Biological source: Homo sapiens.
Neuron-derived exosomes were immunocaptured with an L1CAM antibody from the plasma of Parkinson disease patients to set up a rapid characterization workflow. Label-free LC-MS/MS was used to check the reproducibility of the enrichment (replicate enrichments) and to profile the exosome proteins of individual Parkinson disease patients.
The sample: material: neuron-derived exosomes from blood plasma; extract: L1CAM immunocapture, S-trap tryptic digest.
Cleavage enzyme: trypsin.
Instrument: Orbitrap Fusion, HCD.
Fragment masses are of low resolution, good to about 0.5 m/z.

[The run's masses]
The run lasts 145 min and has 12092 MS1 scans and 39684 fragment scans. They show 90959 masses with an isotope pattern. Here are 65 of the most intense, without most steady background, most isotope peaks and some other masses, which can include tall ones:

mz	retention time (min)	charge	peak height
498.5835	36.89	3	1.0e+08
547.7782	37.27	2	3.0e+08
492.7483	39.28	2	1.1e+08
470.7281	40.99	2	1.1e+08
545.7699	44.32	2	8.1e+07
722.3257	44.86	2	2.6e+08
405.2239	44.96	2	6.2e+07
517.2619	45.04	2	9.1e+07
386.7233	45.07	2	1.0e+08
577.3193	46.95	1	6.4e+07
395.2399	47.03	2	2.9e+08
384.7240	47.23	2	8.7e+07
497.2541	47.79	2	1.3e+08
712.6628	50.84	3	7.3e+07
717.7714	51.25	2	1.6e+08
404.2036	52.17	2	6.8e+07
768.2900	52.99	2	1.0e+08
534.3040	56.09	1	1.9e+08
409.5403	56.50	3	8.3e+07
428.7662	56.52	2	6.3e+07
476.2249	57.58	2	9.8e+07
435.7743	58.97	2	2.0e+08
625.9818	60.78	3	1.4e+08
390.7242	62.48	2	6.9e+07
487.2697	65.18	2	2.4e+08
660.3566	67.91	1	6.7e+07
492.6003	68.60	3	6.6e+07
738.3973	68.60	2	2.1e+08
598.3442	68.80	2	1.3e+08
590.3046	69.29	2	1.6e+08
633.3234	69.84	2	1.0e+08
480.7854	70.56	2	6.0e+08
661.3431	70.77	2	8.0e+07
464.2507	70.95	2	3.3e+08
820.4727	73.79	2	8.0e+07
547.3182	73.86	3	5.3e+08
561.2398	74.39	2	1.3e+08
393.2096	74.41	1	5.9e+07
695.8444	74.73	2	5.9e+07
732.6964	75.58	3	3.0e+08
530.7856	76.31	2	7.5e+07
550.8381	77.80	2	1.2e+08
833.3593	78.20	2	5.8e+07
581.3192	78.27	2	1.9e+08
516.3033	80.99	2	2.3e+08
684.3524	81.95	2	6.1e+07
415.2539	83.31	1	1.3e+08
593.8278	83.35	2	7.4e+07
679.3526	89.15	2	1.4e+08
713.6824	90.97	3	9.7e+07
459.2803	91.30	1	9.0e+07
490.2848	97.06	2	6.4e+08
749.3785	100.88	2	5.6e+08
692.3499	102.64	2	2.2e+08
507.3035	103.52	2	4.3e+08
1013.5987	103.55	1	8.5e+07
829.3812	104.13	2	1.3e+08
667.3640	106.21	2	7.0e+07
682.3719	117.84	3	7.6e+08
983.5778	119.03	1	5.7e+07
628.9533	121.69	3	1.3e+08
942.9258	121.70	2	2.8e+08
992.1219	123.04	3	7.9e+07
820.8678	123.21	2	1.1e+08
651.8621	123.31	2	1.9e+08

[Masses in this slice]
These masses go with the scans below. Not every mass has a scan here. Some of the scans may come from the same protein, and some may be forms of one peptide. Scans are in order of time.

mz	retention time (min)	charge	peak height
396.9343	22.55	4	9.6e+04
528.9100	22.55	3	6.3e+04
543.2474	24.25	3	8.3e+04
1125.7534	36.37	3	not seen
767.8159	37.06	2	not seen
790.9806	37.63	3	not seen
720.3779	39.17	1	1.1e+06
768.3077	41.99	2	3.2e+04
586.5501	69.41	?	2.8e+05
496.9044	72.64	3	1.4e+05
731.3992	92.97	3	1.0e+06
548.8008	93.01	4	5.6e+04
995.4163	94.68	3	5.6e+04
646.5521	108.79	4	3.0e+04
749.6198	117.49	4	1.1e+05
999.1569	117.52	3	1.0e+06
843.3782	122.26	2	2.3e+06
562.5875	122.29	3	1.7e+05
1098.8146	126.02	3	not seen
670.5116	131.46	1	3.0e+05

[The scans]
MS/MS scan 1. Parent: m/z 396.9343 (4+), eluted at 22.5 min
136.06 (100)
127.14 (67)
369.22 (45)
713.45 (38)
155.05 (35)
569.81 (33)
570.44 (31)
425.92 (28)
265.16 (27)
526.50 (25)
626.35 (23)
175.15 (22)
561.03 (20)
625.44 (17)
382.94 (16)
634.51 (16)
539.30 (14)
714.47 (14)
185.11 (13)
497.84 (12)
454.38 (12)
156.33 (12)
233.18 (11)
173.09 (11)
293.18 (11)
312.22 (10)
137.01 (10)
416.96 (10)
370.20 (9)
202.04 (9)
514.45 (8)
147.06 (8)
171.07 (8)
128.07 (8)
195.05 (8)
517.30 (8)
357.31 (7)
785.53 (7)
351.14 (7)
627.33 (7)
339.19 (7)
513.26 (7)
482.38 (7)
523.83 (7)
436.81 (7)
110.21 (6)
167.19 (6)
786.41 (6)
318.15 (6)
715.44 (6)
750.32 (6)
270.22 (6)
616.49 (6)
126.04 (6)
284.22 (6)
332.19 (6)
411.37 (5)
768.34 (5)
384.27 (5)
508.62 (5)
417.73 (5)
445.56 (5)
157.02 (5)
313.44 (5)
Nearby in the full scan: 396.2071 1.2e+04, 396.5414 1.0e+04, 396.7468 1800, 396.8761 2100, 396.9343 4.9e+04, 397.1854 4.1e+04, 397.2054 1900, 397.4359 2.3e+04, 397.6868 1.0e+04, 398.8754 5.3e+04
Proposed peptide: GPYESGSGHSSGLGHR
Estimated probability: 99%
Fragment matches:
y1: 175.15
y2: 312.22
y3: 369.22
y3²⁺: 185.11
y4: 482.38
y5: 539.30
y5²⁺: 270.22
y6: 626.35
y7: 713.45
y8²⁺: 425.92
y9²⁺: 454.38
y10²⁺: 497.84
y11²⁺: 526.50
y12²⁺: 569.81
y13²⁺: 634.51
b2: 155.05
b3: 318.15
b9²⁺: 436.81
b11²⁺: 523.83
y13-H2O²⁺: 625.44
a2: 127.14
H immonium: 110.21
Y immonium: 136.06
y3 iso1: 370.20
y6 iso1: 627.33
y7 iso1: 714.47

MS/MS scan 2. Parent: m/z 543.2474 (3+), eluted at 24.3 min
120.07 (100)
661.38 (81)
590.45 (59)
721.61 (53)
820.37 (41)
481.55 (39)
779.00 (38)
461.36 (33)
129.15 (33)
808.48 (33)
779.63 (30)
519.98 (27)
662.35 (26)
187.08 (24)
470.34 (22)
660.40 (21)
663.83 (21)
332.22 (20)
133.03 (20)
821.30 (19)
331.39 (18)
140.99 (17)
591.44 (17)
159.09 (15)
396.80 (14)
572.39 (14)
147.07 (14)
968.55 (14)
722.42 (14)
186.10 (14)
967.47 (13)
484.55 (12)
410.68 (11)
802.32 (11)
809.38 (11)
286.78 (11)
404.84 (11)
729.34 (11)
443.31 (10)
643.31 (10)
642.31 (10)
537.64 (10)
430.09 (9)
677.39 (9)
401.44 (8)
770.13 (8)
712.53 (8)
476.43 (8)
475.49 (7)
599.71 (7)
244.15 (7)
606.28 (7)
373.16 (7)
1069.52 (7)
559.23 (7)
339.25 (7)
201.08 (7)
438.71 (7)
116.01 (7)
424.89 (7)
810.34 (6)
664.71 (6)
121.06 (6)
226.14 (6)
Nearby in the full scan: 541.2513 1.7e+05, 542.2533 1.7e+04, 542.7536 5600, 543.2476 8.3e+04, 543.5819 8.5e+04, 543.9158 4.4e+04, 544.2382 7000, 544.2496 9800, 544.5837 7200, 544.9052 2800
Proposed peptide: ADDKETC(cam)FAEEGKK
Estimated probability: 99%
Fragment matches:
y1: 147.07
y3: 332.22
y4: 461.36
y5: 590.45
y6: 661.38
y6²⁺: 331.39
y7: 808.48
y7²⁺: 404.84
y8: 968.55
y9: 1069.52
y10²⁺: 599.71
y11²⁺: 663.83
y12²⁺: 721.61
y12³⁺: 481.55
y13²⁺: 779.00
b2: 187.08
b5: 559.23
b6: 660.40
b7: 820.37
b7²⁺: 410.68
b8: 967.47
b12²⁺: 677.39
y1-H2O: 129.15
y5-H2O: 572.39
y12-H2O²⁺: 712.53
y13-H2O²⁺: 770.13
b6-H2O: 642.31
b7-H2O: 802.32
a2: 159.09
y4-H2O or y11³⁺: 443.31
b8²⁺ or y8²⁺: 484.55
b9²⁺ or y13³⁺: 519.98
b6-NH3 or y6-H2O: 643.31
precursor-H2O³⁺: 537.64
F immonium: 120.07
y5 iso1: 591.44
y6 iso1: 662.35
y7 iso1: 809.38
b7 iso1: 821.30

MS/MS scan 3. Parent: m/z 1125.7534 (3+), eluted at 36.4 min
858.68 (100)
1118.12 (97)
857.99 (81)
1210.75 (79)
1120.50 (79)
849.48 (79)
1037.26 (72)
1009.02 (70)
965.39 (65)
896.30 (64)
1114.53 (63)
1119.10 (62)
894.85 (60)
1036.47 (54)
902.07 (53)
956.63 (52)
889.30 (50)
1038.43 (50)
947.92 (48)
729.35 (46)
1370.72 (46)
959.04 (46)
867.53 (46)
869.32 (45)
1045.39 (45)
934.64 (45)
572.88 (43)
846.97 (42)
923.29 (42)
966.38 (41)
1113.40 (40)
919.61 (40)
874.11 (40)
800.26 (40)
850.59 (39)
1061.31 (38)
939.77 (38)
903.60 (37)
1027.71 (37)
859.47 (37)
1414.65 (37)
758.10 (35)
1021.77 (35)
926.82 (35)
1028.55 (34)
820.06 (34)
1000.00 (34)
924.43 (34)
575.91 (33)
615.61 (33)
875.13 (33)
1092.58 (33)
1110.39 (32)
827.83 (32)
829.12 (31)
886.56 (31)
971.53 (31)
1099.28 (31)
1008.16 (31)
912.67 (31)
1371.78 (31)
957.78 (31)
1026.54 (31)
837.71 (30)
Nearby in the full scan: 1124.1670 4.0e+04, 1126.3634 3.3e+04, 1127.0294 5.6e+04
Proposed peptide: TGSSQSSC(cam)C(cam)GQYGSGGSQSC(cam)SN(deam)GQHEYGSC(cam)GR
Estimated probability: 75%
Also possible: TGSSQSSC(cam)C(cam)GQ(deam)YGSGGSQSC(cam)SNGQHEYGSC(cam)GR, 5%
Fragment matches for the leading candidate:
y8: 965.39
y20²⁺: 1037.26
y26²⁺: 1414.65
b22²⁺: 1113.40
y8 iso1: 966.38

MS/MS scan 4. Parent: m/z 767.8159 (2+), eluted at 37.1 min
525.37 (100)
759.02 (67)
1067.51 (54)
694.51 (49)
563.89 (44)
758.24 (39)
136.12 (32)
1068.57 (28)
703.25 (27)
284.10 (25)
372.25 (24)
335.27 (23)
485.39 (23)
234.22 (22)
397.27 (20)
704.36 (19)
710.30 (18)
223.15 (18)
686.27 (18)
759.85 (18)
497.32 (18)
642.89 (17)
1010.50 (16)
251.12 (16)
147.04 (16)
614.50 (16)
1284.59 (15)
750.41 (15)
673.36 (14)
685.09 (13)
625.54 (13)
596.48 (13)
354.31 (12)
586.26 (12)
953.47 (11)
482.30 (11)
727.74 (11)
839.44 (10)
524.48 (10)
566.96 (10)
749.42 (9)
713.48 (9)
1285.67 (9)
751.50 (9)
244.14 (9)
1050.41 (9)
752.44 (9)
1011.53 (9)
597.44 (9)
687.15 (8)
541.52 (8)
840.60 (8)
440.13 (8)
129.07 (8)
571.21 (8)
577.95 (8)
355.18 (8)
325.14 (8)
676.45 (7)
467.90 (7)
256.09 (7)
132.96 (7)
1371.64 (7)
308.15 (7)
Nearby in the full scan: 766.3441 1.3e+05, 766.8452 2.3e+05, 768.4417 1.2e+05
Proposed peptide: YSGC(cam)GGNENNFTSK
Estimated probability: 99%
Fragment matches:
y1: 147.04
y2: 234.22
y3: 335.27
y4: 482.30
y5: 596.48
y6: 710.30
y7: 839.44
y8: 953.47
y9: 1010.50
y10: 1067.51
y11²⁺: 614.50
y12: 1284.59
y12²⁺: 642.89
y13: 1371.64
y13²⁺: 686.27
b2: 251.12
b3: 308.15
y1-H2O: 129.07
a2: 223.15
a4: 440.13
b5 or y10-H2O²⁺: 525.37
precursor-H2O²⁺: 759.02
y9 iso1: 1011.53
y10 iso1: 1068.57
y12 iso1: 1285.67

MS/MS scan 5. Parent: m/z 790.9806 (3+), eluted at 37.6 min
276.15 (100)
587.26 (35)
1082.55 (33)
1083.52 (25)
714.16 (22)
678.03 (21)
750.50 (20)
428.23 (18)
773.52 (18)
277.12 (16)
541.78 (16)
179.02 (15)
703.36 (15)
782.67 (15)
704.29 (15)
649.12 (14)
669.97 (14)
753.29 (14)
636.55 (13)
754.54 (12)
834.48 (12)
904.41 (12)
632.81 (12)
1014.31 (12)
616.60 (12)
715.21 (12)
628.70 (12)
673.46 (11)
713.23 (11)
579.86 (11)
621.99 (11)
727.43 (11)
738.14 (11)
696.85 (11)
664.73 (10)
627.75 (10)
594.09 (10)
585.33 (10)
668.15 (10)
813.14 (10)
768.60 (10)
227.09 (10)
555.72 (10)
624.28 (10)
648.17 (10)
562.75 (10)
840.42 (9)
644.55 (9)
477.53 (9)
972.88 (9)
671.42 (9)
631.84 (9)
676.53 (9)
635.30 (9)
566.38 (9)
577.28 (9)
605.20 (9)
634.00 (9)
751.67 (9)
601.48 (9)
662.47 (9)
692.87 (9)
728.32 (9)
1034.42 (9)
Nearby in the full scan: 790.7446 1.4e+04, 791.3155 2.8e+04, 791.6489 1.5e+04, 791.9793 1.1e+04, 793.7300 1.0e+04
Proposed peptide: GGQGHGC(cam)VSGGQPSGC(cam)GQPESNPC(cam)
Estimated probability: 90%
Fragment matches:
y1: 179.02
y2: 276.15
y6: 703.36
b8: 753.29
b9: 840.42
b12: 1082.55
b12²⁺: 541.78
b15²⁺: 662.47
b12 iso1: 1083.52

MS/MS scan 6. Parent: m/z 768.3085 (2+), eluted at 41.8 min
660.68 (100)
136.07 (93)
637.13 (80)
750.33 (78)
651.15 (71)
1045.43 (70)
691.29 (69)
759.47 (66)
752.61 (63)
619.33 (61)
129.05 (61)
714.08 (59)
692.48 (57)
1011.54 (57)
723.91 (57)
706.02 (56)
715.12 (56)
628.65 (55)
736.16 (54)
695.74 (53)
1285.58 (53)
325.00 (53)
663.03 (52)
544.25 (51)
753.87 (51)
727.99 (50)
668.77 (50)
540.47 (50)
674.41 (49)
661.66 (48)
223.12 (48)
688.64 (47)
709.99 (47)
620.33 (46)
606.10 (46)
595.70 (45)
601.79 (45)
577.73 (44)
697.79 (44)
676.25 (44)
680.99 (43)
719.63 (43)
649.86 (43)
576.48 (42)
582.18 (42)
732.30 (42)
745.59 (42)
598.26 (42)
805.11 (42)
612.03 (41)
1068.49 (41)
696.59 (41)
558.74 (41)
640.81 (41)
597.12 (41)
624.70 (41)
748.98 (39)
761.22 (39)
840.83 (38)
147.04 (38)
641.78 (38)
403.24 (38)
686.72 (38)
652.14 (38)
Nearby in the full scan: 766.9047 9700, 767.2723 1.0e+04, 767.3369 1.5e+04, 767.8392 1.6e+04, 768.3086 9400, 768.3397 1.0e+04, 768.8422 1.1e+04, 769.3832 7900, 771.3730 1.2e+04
Proposed peptide: YSGC(cam)GGN(deam)ENNFTSK
Estimated probability: 25%
Also possible: YSGC(cam)GGNENN(deam)FTSK, 20%; YSGC(cam)GGNEN(deam)NFTSK, 10%
Fragment matches for the leading candidate:
y1: 147.04
y9: 1011.54
y10: 1068.49
y12: 1285.58
b6: 582.18
y1-H2O: 129.05
a2: 223.12
precursor-H2O²⁺: 759.47

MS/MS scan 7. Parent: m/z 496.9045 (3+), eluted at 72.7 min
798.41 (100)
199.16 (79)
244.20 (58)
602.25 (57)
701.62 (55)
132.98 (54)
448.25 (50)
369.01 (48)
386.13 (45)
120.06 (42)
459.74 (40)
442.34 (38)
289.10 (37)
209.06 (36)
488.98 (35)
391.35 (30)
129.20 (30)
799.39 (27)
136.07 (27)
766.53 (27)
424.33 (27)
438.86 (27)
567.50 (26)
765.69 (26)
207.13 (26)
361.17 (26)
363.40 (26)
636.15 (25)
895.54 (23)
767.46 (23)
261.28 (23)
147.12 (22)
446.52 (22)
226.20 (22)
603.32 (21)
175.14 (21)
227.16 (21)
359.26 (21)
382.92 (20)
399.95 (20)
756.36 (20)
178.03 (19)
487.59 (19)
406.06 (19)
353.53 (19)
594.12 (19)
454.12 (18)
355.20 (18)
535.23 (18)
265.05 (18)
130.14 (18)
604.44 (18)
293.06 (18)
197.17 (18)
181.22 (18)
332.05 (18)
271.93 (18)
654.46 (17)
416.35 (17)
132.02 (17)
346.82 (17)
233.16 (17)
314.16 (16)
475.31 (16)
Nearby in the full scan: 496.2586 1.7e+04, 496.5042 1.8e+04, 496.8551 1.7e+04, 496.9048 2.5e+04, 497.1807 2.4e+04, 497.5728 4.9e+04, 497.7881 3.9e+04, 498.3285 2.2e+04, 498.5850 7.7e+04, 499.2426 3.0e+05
Proposed peptide: (pyro)-QPC(cam)QPPPVC(cam)PTPK
Estimated probability: 99%
Fragment matches:
y1: 147.12
y2: 244.20
y4: 442.34
y5: 602.25
y7: 798.41
y7²⁺: 399.95
y8: 895.54
y8²⁺: 448.25
b2: 209.06
b3: 369.01
y5 iso1: 603.32
y7 iso1: 799.39

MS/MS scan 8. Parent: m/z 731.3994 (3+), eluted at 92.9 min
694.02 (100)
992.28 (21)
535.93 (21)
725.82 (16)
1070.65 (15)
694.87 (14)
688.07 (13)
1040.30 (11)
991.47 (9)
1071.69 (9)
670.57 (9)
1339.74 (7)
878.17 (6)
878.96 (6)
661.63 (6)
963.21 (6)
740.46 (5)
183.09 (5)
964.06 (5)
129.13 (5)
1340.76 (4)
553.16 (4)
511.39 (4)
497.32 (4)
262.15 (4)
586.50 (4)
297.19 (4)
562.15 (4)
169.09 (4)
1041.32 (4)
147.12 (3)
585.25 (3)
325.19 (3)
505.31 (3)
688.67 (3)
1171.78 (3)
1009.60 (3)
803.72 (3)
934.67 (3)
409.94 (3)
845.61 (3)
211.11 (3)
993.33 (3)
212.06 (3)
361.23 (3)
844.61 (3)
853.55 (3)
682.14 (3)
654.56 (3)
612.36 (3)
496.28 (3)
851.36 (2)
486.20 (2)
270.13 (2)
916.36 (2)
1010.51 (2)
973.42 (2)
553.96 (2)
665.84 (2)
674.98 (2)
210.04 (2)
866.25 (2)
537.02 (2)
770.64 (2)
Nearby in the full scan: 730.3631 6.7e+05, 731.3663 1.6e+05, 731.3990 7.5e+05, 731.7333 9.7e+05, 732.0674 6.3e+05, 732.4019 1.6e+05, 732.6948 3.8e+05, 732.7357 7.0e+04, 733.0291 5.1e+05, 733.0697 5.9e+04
Proposed peptide: IPGGLSEAKPATPEIQEIVDK
Estimated probability: 99%
Fragment matches:
y1: 147.12
y2: 262.15
y3: 361.23
y7: 844.61
y8: 973.42
y9: 1070.65
y9²⁺: 535.93
y10: 1171.78
y12: 1339.74
y12²⁺: 670.57
y16²⁺: 878.17
y17²⁺: 934.67
y18²⁺: 963.21
y19²⁺: 991.47
y20²⁺: 1040.30
y20³⁺: 694.02
b2: 211.11
b4: 325.19
b7: 654.56
b9: 853.55
b11²⁺: 511.39
b12²⁺: 562.15
b14²⁺: 674.98
y1-H2O: 129.13
a2: 183.09
y20-H2O³⁺ or y20-NH3³⁺: 688.07
y9 iso1: 1071.69
y12 iso1: 1340.76

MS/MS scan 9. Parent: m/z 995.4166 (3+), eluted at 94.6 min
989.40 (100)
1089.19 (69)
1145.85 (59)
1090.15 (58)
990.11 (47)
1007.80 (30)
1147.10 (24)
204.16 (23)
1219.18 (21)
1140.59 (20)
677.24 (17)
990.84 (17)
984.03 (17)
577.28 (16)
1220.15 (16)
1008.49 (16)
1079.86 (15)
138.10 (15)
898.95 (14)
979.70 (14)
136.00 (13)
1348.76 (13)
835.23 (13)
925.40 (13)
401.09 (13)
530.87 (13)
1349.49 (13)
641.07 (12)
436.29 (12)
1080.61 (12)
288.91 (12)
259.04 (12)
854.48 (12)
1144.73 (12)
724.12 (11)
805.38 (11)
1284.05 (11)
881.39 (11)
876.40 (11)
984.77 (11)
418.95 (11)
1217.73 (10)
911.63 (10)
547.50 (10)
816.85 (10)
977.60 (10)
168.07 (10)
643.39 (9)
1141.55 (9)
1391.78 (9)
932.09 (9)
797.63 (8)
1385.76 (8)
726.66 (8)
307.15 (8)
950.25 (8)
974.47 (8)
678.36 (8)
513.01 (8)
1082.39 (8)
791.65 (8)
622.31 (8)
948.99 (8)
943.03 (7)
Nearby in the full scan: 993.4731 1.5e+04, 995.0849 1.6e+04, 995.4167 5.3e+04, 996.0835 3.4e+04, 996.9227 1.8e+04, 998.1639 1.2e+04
Proposed peptide: QC(cam)EEFIYGGC(cam)EGNQNRFESLEEC(cam)K as its M+1 isotope
Estimated probability: 85%
Fragment matches:
y2: 307.15
y3: 436.29
y17²⁺: 1007.80
y18²⁺: 1089.19
y18³⁺: 726.66
y19²⁺: 1145.85
y20²⁺: 1219.18
y21²⁺: 1284.05
y7-H2O: 876.40
b3-NH3: 401.09
b5-NH3: 677.24
precursor-H2O³⁺: 989.40
Y immonium: 136.00

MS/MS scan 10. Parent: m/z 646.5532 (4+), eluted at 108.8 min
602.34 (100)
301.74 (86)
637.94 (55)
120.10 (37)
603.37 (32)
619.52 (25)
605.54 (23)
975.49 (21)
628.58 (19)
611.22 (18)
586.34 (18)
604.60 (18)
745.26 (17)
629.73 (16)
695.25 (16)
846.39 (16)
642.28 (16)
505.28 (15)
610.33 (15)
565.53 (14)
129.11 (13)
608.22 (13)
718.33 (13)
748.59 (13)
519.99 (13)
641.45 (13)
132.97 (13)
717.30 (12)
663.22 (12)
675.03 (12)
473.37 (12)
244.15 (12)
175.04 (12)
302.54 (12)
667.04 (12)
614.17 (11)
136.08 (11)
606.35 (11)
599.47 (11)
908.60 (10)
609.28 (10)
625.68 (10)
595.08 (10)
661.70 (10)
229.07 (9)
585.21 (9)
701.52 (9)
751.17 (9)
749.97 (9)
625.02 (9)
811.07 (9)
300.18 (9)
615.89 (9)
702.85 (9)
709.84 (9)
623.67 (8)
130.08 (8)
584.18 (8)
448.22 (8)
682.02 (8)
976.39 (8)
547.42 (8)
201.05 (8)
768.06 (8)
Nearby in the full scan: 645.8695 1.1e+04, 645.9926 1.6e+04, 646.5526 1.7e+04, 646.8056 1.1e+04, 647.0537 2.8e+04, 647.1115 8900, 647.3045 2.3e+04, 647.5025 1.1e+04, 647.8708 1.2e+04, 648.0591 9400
Proposed peptide: TTLQQEKPDFC(cam)FLEEDPGIC(cam)R
Estimated probability: 99%
Fragment matches:
y3: 448.22
y4: 505.28
y5: 602.34
y5²⁺: 301.74
y6: 717.30
y7: 846.39
y8: 975.49
b6: 701.52
b10²⁺: 595.08
b11²⁺: 675.03
b12²⁺: 748.59
b8-H2O: 908.60
y1 or a2: 175.04
precursor-H2O⁴⁺: 642.28
F immonium: 120.10
y5 iso1: 603.37
y8 iso1: 976.39

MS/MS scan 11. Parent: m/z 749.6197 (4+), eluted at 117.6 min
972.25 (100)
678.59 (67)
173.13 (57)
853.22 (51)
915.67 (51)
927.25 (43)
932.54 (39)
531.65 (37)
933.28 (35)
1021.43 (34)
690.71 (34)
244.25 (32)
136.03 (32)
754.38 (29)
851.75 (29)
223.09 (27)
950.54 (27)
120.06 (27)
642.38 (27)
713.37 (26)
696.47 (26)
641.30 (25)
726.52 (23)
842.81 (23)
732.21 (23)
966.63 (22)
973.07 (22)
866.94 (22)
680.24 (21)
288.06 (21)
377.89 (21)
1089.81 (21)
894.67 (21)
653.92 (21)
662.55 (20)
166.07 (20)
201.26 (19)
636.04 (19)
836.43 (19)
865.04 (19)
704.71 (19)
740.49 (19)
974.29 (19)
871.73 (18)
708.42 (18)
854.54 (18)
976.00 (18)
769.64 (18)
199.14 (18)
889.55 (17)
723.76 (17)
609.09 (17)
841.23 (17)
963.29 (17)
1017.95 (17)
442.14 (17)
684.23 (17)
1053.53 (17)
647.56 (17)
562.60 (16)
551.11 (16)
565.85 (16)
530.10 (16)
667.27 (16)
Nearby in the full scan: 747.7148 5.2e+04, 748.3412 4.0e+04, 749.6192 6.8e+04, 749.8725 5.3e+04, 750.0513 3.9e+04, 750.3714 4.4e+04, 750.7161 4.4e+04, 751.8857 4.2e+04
Proposed peptide: SLPGQNEDLVLTGYQVDKNKDDELTGF
Estimated probability: 99%
Fragment matches:
y1: 166.07
y2: 223.09
y11²⁺: 641.30
y14²⁺: 836.43
y15²⁺: 865.04
y17²⁺: 972.25
y18²⁺: 1021.43
y25³⁺: 932.54
b2: 201.26
b7: 726.52
b8: 841.23
b10: 1053.53
b7-H2O: 708.42
b13-H2O²⁺: 653.92
a2: 173.13
y16²⁺ or b17²⁺: 915.67
F immonium: 120.06
Y immonium: 136.03

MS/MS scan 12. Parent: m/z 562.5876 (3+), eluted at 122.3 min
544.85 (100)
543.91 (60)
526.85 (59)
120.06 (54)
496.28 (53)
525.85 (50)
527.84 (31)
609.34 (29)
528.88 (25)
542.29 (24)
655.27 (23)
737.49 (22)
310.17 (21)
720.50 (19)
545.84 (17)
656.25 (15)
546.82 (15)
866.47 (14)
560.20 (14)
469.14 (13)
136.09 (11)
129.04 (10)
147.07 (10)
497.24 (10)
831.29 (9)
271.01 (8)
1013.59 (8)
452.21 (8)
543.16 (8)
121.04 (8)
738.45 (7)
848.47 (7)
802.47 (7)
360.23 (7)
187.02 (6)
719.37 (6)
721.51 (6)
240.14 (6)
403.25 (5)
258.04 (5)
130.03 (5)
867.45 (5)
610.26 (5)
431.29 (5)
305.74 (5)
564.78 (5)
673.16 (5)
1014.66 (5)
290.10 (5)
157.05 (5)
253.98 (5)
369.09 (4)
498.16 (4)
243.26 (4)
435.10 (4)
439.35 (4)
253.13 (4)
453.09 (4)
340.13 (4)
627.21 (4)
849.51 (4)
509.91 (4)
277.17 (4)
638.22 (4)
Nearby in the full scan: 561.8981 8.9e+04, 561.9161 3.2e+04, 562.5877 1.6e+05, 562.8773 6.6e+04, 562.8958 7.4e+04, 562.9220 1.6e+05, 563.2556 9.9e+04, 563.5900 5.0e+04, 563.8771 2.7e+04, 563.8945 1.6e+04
Proposed peptide: (fo)-QNC(cam)ELFEQLGEYK
Estimated probability: 90%
Fragment matches:
y1: 147.07
y2: 310.17
y3: 439.35
y4: 496.28
y5: 609.34
y6: 737.49
y7: 866.47
y8: 1013.59
b1: 157.05
b2: 271.01
b3: 431.29
b4: 560.20
b5: 673.16
y6-H2O: 719.37
y7-H2O: 848.47
b2-H2O: 253.13
b5-H2O: 655.27
a1: 129.04
a3: 403.25
F immonium: 120.06
Y immonium: 136.09
y4 iso1: 497.24
y5 iso1: 610.26
y6 iso1: 738.45
y7-H2O iso1: 849.51
y7 iso1: 867.45
y8 iso1: 1014.66

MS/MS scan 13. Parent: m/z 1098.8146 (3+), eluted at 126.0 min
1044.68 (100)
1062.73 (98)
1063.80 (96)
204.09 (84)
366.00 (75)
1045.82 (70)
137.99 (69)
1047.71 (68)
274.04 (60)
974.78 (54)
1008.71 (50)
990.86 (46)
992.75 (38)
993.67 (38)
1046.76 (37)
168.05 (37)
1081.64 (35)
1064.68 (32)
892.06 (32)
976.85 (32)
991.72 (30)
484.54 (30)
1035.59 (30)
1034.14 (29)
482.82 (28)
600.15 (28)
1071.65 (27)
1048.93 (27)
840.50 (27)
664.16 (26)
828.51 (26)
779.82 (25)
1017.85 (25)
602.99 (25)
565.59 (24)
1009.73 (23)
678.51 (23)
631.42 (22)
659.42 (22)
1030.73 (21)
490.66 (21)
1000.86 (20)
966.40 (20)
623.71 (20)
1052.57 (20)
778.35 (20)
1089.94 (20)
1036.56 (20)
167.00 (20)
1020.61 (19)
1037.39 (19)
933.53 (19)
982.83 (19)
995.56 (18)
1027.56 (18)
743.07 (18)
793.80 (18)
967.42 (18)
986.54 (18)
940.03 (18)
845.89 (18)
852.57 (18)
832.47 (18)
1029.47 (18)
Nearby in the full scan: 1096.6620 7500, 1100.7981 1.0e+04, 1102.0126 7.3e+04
Proposed peptide: none found

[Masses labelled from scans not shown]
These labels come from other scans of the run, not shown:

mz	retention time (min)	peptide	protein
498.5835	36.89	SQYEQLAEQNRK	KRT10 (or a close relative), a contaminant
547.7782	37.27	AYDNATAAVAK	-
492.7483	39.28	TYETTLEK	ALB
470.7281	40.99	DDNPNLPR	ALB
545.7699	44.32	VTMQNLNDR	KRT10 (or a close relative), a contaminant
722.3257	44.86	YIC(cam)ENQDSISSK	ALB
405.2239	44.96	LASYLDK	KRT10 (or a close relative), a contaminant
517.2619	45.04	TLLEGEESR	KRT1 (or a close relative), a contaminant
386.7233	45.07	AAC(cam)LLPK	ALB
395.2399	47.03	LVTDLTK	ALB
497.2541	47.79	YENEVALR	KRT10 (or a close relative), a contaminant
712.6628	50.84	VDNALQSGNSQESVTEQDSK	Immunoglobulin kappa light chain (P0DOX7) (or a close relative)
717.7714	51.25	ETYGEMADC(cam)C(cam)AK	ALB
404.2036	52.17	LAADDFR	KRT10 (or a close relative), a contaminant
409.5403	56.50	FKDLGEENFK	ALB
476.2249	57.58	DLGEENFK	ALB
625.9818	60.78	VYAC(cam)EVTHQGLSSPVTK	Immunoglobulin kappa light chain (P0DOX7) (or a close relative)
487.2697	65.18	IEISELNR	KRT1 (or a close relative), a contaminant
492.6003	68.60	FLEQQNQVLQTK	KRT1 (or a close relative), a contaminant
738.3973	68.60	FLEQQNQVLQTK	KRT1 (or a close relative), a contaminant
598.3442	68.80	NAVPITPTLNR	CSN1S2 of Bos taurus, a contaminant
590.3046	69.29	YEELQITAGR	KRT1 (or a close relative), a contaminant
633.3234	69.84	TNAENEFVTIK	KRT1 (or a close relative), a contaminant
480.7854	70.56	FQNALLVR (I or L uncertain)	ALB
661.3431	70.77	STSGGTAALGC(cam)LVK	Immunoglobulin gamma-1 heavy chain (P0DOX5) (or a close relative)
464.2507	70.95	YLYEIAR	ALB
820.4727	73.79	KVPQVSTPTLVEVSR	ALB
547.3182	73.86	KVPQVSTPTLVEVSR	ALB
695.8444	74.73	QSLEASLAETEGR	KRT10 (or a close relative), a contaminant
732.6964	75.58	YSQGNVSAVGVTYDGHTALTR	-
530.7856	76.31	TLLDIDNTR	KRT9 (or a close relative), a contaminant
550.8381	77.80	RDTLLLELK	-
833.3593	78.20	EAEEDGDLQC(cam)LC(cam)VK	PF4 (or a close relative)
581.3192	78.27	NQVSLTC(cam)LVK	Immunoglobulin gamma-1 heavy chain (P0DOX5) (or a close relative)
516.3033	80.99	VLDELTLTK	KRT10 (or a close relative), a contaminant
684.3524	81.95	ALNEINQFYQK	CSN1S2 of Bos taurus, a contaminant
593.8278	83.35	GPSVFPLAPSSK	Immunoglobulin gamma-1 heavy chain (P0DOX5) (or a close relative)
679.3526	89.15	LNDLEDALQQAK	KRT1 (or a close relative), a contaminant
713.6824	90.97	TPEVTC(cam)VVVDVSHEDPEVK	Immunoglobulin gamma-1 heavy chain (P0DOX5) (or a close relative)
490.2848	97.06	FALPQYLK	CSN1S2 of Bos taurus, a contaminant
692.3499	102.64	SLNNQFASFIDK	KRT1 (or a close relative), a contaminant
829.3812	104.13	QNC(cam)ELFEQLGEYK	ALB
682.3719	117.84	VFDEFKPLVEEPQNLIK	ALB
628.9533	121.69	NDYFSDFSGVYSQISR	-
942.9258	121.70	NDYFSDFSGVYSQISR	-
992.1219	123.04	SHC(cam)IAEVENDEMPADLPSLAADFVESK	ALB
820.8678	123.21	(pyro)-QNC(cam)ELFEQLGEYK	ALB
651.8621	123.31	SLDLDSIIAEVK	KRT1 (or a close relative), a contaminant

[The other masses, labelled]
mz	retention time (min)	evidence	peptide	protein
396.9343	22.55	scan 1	GPYESGSGHSSGLGHR	HRNR, a contaminant
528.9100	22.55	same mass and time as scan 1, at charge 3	GPYESGSGHSSGLGHR	HRNR, a contaminant
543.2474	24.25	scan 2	ADDKETC(cam)FAEEGKK	ALB
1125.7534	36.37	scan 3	TGSSQSSC(cam)C(cam)GQYGSGGSQSC(cam)SN(deam)GQHEYGSC(cam)GR (uncertain)	FLG2, a contaminant, if the peptide is right
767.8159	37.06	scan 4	YSGC(cam)GGNENNFTSK	TFPI
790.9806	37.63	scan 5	GGQGHGC(cam)VSGGQPSGC(cam)GQPESNPC(cam)	FLG2, a contaminant
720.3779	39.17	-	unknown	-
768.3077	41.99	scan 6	YSGC(cam)GGN(deam)ENNFTSK (only a guess)	TFPI, if the peptide is right
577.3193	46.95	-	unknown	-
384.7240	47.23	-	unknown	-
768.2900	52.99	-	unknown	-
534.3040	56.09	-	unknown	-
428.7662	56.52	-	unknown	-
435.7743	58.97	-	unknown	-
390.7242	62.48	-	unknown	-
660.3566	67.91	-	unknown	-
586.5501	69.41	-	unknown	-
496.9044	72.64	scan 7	(pyro)-QPC(cam)QPPPVC(cam)PTPK	SPRR2B (or a close relative)
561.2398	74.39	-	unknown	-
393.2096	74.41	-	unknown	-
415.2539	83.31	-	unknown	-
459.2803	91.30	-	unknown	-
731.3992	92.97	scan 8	IPGGLSEAKPATPEIQEIVDK	CSTA
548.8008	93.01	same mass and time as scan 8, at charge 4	IPGGLSEAKPATPEIQEIVDK	CSTA
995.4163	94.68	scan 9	QC(cam)EEFIYGGC(cam)EGNQNRFESLEEC(cam)K as its M+1 isotope	TFPI
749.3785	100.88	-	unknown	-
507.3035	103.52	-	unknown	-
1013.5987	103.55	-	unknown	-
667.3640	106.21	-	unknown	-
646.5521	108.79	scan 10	TTLQQEKPDFC(cam)FLEEDPGIC(cam)R	TFPI
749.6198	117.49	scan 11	SLPGQNEDLVLTGYQVDKNKDDELTGF	CSTA
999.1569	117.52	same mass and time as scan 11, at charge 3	SLPGQNEDLVLTGYQVDKNKDDELTGF	CSTA
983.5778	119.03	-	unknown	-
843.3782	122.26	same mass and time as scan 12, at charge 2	(fo)-QNC(cam)ELFEQLGEYK	ALB
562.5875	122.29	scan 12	(fo)-QNC(cam)ELFEQLGEYK	ALB
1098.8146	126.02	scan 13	unknown	-
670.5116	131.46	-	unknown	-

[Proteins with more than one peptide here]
- Scans 2 and 12: 2 peptides of Albumin (ALB, P02768). These scans cover residues 414-426 and 585-598 of its 609 residues.
- Scans 4, 9 and 10: 3 peptides of Tissue factor pathway inhibitor (TFPI, P10646). These scans cover residues 78-101, 115-135 and 247-260 of its 304 residues. Scan 6 may belong here too.
- Scans 8 and 11: 2 peptides of Cystatin-A (CSTA, P01040). These scans cover residues 2-22 and 72-98 of its 98 residues.